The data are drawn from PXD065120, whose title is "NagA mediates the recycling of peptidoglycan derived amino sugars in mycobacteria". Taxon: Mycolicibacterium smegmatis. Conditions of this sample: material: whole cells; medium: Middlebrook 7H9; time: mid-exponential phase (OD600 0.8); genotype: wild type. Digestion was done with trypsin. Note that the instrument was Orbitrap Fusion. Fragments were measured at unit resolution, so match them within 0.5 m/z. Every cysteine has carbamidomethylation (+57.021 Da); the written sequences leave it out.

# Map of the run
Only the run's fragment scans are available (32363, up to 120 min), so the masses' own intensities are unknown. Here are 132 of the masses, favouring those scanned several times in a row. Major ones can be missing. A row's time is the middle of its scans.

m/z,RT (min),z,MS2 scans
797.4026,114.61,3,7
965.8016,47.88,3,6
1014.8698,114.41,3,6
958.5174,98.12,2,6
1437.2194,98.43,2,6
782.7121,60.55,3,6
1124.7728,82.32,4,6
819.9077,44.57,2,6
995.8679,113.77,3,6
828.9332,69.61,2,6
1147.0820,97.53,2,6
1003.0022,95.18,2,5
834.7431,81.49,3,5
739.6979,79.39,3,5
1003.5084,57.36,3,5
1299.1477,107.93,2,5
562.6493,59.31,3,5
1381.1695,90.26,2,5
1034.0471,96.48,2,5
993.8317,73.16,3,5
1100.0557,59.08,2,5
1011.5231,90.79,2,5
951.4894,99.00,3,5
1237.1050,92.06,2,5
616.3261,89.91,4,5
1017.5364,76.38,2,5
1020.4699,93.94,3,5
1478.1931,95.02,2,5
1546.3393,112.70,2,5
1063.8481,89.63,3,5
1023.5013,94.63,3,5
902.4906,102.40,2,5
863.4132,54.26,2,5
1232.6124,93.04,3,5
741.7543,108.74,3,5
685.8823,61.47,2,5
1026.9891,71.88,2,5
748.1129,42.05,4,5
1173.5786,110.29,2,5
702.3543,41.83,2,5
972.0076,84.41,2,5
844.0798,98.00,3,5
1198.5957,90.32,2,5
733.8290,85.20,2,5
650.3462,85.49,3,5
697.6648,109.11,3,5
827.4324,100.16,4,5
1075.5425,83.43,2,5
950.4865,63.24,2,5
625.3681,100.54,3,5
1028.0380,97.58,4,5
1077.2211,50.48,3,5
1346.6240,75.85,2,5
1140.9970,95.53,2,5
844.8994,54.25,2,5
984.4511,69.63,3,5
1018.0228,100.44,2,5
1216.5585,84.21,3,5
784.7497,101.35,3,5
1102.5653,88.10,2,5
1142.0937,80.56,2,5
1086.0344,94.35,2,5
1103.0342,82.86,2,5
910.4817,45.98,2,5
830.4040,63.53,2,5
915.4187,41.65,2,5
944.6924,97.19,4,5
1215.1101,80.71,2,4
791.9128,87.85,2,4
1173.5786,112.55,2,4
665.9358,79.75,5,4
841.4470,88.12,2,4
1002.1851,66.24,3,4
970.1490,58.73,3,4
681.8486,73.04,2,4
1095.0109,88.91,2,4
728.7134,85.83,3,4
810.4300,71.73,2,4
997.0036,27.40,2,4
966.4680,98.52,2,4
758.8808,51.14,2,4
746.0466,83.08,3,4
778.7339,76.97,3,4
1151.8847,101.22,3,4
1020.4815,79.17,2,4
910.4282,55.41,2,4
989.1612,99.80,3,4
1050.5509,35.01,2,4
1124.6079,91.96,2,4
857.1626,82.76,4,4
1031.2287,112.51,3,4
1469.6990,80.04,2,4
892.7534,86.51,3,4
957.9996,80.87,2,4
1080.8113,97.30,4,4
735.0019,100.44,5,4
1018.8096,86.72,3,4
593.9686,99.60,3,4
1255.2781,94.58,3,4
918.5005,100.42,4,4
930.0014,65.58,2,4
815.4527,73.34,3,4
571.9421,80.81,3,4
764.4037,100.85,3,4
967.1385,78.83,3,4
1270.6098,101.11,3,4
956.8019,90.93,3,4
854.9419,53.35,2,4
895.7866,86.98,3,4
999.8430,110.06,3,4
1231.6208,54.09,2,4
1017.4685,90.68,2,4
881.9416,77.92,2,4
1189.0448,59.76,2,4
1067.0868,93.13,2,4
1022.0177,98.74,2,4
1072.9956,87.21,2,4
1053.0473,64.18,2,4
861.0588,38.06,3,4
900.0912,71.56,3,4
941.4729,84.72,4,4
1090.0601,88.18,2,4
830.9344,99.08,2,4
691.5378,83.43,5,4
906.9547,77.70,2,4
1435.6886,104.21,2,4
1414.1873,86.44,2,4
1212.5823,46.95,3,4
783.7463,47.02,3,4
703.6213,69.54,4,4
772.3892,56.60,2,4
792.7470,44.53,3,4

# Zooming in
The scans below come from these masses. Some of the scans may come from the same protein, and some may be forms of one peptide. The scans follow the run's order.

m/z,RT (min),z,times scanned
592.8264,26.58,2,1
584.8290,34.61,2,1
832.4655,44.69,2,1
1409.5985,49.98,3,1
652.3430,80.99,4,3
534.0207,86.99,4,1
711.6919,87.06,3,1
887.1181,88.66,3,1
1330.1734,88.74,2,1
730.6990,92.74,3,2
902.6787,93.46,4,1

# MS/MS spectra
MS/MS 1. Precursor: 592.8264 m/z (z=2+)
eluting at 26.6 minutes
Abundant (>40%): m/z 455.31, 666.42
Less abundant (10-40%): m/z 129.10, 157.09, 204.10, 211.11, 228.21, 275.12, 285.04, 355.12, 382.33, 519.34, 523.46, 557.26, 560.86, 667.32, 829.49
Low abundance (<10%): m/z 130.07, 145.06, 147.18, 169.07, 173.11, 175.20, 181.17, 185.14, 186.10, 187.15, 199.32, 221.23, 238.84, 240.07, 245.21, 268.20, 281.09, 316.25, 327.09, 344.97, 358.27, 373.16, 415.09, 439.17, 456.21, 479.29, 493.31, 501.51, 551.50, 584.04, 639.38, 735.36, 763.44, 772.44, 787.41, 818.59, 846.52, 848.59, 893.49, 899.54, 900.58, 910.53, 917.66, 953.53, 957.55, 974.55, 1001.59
Suggested sequence: ARPILDPM(+15.99)AGK (confidence 99%)
Protein: 3-hydroxyisobutyrate dehydrogenase (mmsB, A0QSJ0)
Explained peaks: 129.10: y1-18, 147.18: y1, 204.10: y2, 211.11: b2-17, 228.21: b2, 275.12: y3, 382.33: b7^2, 519.34: y5, 523.46: a5, 551.50: b5, 557.26: y10^2, 666.42: b6, 667.32: b6 iso1, 763.44: b7, 893.49: b8-17, 910.53: b8, 957.55: y9

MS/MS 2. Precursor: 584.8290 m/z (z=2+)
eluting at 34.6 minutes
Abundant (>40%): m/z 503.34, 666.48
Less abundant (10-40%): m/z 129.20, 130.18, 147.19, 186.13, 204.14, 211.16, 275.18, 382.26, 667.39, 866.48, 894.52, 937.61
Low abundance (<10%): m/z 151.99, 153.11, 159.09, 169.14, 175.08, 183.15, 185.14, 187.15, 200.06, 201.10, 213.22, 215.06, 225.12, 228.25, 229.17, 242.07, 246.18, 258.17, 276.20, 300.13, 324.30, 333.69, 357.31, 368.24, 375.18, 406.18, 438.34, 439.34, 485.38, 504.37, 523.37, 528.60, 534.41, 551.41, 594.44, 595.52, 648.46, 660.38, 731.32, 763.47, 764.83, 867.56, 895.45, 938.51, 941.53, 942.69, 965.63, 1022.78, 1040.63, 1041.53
Relative to scan 1, the neutral mass is about 15.99 Da lighter. Recurring here: scan 1's b2, b5, b6, b7, b7^2, y1, y2 and y3. Moved by the same mass: scan 1's b8 to 894.52, y5 to 503.34, y9 to 941.53.
Suggested sequence: ARPILDPMAGK (confidence 99%)
Protein: 3-hydroxyisobutyrate dehydrogenase (mmsB, A0QSJ0)
Explained peaks: 129.20: y1-18, 147.19: y1, 186.13: y2-18, 204.14: y2, 211.16: b2-17, 228.25: b2, 258.17: y3-17, 275.18: y3, 382.26: b7^2, 406.18: y4, 438.34: b4, 503.34: y5, 504.37: y5 iso1, 534.41: b5-17, 551.41: b5, 648.46: b6-18, 666.48: b6, 667.39: b6 iso1, 763.47: b7, 866.48: a8, 894.52: b8, 895.45: b8 iso1, 937.61: a9, 941.53: y9, 942.69: y9 iso1, 965.63: b9, 1022.78: b10

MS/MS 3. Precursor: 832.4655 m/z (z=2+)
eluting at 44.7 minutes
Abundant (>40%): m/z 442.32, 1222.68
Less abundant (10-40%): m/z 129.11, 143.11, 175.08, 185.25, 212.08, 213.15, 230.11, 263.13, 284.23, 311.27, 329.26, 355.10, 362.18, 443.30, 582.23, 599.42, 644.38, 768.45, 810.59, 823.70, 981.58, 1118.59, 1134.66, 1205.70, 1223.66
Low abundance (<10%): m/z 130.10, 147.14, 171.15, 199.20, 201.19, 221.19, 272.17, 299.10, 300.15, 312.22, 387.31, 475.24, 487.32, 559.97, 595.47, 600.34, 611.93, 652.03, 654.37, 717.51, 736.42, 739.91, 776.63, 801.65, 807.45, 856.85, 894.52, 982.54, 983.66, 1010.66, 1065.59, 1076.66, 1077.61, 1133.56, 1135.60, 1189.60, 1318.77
Suggested sequence: GATVIAGGNIRPDIGPR (confidence 99%)
Protein: Putative succinate-semialdehyde dehydrogenase [NADP(+)] (gabD2, A0R4Q0)
Explained peaks: 129.11: b2, 175.08: y1, 212.08: b3-18, 230.11: b3, 272.17: y2, 311.27: y3-18 or b4-18, 329.26: y3 or b4, 442.32: y4 or b5, 599.42: a8, 611.93: y12^2 or b13^2, 654.37: y6, 768.45: y15^2, 810.59: y7, 823.70: p-18^2, 1010.66: b11, 1076.66: y10-18, 1077.61: y10-17, 1133.56: y11-18, 1134.66: y11-17, 1135.60: y11-17 iso1, 1205.70: b13-17 or y12-17, 1222.68: y12, 1223.66: y12 iso1

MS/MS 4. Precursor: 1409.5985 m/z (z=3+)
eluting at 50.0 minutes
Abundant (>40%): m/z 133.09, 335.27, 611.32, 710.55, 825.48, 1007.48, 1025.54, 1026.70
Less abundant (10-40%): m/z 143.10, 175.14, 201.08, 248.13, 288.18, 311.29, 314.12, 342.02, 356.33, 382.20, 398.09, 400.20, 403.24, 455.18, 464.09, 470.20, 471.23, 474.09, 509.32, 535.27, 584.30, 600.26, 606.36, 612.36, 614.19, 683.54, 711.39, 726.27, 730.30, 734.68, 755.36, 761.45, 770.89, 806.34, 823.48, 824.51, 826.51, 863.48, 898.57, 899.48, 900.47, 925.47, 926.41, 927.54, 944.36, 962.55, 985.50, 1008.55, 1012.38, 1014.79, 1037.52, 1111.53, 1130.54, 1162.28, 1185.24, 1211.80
Suggested sequence: unassigned

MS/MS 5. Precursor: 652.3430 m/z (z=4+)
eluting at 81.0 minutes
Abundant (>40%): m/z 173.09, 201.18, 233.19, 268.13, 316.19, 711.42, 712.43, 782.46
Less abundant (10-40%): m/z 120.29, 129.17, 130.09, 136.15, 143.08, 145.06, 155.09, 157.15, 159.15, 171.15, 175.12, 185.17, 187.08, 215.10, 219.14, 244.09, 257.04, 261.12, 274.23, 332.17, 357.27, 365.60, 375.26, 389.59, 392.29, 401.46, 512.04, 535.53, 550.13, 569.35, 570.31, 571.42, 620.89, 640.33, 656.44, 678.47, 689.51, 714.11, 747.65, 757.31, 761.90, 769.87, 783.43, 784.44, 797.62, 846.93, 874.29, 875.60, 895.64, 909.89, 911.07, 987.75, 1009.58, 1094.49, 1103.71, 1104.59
Suggested sequence: ATIAFLGLGHMGGPMAANLAAAGHTVR isolated at M+1 (confidence 99%)
Protein: 3-hydroxyisobutyrate dehydrogenase (mmsB, A0QSJ0)
Explained peaks: 120.29: immonium F, 145.06: a2, 155.09: b2-18, 157.15: y1-18, 173.09: b2, 175.12: y1, 268.13: b3-18, 274.23: y2, 357.27: b4, 375.26: y3, 569.35: y5, 640.33: y6, 656.44: b7-18, 711.42: y7, 747.65: y16^2, 782.46: y8, 783.43: y8 iso1, 846.93: b18-18^2, 895.64: y9, 909.89: y19^2, 1009.58: y10

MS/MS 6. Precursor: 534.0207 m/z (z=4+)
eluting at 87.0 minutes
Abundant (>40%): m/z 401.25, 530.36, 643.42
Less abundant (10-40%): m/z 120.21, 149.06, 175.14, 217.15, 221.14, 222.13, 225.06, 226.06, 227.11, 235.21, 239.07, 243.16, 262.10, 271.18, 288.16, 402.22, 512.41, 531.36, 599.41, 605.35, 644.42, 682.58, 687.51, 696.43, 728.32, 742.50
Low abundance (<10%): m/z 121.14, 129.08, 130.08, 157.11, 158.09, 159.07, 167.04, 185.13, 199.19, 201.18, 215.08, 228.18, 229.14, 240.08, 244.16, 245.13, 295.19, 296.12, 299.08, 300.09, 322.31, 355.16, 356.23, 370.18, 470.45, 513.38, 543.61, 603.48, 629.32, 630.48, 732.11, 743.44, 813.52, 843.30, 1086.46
Suggested sequence: FNEEHADKDFSAVIELLR (confidence 99%)
Protein: 3-hydroxyisobutyrate dehydrogenase (mmsB, A0QSJ0)
Explained peaks: 120.21: immonium F, 157.11: y1-18, 175.14: y1, 201.18: y3^2, 262.10: b2, 271.18: y2-17, 288.16: y2, 322.31: y5^2, 401.25: y3, 402.22: y3 iso1, 512.41: y4-18, 530.36: y4, 531.36: y4 iso1, 543.61: b9^2, 629.32: a5, 643.42: y5, 644.42: y5 iso1, 687.51: b12-18^2, 696.43: b12^2, 728.32: b6, 742.50: y6, 743.44: y6 iso1, 813.52: y7, 843.30: b7, 1086.46: b9

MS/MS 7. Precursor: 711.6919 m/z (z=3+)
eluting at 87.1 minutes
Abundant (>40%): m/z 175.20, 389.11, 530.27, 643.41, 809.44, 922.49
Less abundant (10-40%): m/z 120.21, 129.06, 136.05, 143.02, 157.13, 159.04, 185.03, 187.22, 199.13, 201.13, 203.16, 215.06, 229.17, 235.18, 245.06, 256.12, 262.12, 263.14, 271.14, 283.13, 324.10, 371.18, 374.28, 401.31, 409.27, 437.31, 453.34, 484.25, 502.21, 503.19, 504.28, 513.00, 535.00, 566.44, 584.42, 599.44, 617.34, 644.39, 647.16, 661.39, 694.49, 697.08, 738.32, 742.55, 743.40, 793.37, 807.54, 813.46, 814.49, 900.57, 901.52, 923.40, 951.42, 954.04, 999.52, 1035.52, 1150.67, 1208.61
Same neutral mass as scan 6, at another charge and at about the same time. Shared peaks include scan 6's b2, y1, y3, y3^2, y4, y5, y6 and y7.
Suggested sequence: FNEEHADKDFSAVIELLR (confidence 99%)
Protein: 3-hydroxyisobutyrate dehydrogenase (mmsB, A0QSJ0)
Explained peaks: 120.21: immonium F, 157.13: y1-18, 175.20: y1, 201.13: y3^2, 245.06: b2-17, 262.12: b2, 271.14: y2-17, 401.31: y3, 502.21: b4-18, 530.27: y4, 617.34: b10^2, 643.41: y5, 644.39: y5 iso1, 742.55: y6, 743.40: y6 iso1, 793.37: b14-18^2, 807.54: y14^2, 813.46: y7, 900.57: y8

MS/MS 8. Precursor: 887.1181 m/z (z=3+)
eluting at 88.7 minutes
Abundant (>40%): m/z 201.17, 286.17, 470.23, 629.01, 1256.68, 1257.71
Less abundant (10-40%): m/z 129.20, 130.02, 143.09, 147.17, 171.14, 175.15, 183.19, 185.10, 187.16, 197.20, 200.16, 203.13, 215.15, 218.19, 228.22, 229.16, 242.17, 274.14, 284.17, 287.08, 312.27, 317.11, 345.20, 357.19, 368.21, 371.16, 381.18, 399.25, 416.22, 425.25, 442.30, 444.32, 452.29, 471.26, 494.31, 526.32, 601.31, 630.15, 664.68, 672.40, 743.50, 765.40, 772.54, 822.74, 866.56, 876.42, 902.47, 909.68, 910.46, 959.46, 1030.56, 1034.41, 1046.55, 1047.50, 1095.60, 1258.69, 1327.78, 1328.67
Suggested sequence: DLGLAMAAVSSTGASAPLGSHAAEIYAK (confidence 99%)
Protein: 3-hydroxyisobutyrate dehydrogenase (mmsB, A0QSJ0)
Explained peaks: 147.17: y1, 200.16: y2-18 or b4^2, 201.17: a2, 218.19: y2, 229.16: b2, 286.17: b3, 312.27: y5^2, 381.18: y3, 399.25: b4, 442.30: a5, 452.29: b5-18, 470.23: b5, 471.26: b5 iso1, 494.31: y4, 601.31: b6, 629.01: y12^2, 672.40: b7, 743.50: y15^2 or b8, 765.40: y7, 822.74: y17^2, 902.47: y8, 909.68: y19^2, 959.46: y20^2, 1046.55: y10, 1095.60: y23^2, 1256.68: y12, 1257.71: y12 iso1, 1327.78: y13, 1328.67: y13 iso1

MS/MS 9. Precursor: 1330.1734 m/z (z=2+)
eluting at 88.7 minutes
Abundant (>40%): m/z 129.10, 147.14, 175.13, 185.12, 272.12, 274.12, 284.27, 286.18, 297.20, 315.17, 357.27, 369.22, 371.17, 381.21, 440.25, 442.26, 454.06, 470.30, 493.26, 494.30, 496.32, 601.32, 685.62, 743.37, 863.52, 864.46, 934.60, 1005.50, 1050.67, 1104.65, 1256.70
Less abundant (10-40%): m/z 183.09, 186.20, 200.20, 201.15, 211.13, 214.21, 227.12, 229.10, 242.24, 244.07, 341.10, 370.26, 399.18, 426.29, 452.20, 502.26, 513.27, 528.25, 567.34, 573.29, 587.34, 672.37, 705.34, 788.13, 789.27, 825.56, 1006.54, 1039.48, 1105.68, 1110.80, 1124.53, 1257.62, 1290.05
The same neutral mass as scan 8, in a different charge state and at about the same time. The peaks in common include scan 8's b4, b5, b6, b7, y1, y3, y4 and y12.
Suggested sequence: DLGLAMAAVSSTGASAPLGSHAAEIYAK (confidence 90%)
Protein: 3-hydroxyisobutyrate dehydrogenase (mmsB, A0QSJ0)
Explained peaks: 129.10: y1-18, 147.14: y1, 200.20: y2-18, 201.15: a2, 211.13: b2-18, 229.10: b2, 286.18: b3, 381.21: y3, 399.18: b4, 470.30: b5, 494.30: y4, 601.32: b6, 672.37: b7, 743.37: b8, 1256.70: y12, 1257.62: y12 iso1

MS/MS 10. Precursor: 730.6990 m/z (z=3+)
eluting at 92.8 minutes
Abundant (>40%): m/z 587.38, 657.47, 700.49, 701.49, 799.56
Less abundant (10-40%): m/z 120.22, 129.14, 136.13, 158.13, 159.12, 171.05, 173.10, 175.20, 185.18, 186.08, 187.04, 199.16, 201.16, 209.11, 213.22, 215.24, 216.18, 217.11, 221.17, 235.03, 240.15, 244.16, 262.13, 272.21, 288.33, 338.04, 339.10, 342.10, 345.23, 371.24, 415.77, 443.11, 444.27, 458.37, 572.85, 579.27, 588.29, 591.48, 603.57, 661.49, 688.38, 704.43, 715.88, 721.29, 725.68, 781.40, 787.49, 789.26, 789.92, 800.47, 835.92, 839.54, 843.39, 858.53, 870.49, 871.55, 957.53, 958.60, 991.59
Relative to scan 7, the neutral mass is about 57.02 Da heavier. Shared peaks include that scan's b2. Shifted by that mass: scan 7's y3 to 458.37 (y4 here), y4 to 587.38 (y5 here), y5 to 700.49 (y6 here), y6 to 799.56 (y7 here), y7 to 870.49 (y8 here).
Suggested sequence: FNEEHADKDFSAVIELLRG (confidence 99%)
Protein: 3-hydroxyisobutyrate dehydrogenase (mmsB, A0QSJ0)
Explained peaks: 120.22: immonium F, 173.10: y3^2, 244.16: b2-18, 262.13: b2, 345.23: y3, 458.37: y4, 587.38: y5, 588.29: y5 iso1, 700.49: y6, 701.49: y6 iso1, 799.56: y7, 800.47: y7 iso1, 835.92: y15^2, 843.39: b7, 870.49: y8, 957.53: y9, 958.60: y9 iso1

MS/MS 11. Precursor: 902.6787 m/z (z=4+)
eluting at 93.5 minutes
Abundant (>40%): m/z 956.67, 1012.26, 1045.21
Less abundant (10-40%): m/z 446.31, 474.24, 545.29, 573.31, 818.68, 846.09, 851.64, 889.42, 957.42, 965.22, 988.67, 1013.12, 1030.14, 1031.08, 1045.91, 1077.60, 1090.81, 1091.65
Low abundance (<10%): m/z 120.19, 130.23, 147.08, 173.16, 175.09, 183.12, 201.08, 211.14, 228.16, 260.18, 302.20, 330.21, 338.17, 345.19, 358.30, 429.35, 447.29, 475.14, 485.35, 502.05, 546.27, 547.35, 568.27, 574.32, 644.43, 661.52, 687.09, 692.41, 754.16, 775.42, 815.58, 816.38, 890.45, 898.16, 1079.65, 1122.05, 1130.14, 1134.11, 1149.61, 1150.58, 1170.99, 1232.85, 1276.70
Suggested sequence: ASVDECKDKDM(+15.99)TYAAPLFVTAEFINNNTGEIK (confidence 99%)
Protein: DNA-directed RNA polymerase subunit beta (rpoB, P60281)
Explained peaks: 120.19: immonium F, 147.08: y1, 260.18: y2, 345.19: a4, 446.31: y4, 447.29: y4 iso1, 474.24: a5, 644.43: y6-17 or b6-18, 661.52: y6, 775.42: y7, 851.64: b15^2, 889.42: y8, 890.45: y8 iso1, 898.16: p-18^4, 956.67: b17^2, 1030.14: b18^2, 1079.65: b19^2, 1130.14: b20^2, 1149.61: y10, 1150.58: y10 iso1

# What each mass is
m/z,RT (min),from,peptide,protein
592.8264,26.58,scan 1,ARPILDPM(+15.99)AGK,mmsB
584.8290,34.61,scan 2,ARPILDPMAGK,mmsB
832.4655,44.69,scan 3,GATVIAGGNIRPDIGPR,gabD2
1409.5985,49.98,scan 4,unknown,-
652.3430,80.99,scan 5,ATIAFLGLGHMGGPMAANLAAAGHTVR isolated at M+1,mmsB
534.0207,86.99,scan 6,FNEEHADKDFSAVIELLR,mmsB
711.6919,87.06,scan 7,FNEEHADKDFSAVIELLR,mmsB
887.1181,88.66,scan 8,DLGLAMAAVSSTGASAPLGSHAAEIYAK,mmsB
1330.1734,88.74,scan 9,DLGLAMAAVSSTGASAPLGSHAAEIYAK,mmsB
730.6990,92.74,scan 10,FNEEHADKDFSAVIELLRG,mmsB
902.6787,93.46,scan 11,ASVDECKDKDM(+15.99)TYAAPLFVTAEFINNNTGEIK,rpoB

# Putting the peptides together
- Scans 1, 2, 5, 6, 7, 8, 9 and 10: 5 peptides of 3-hydroxyisobutyrate dehydrogenase (mmsB, A0QSJ0). These scans cover residues 2-28, 144-154 and 244-290 of its 290 residues.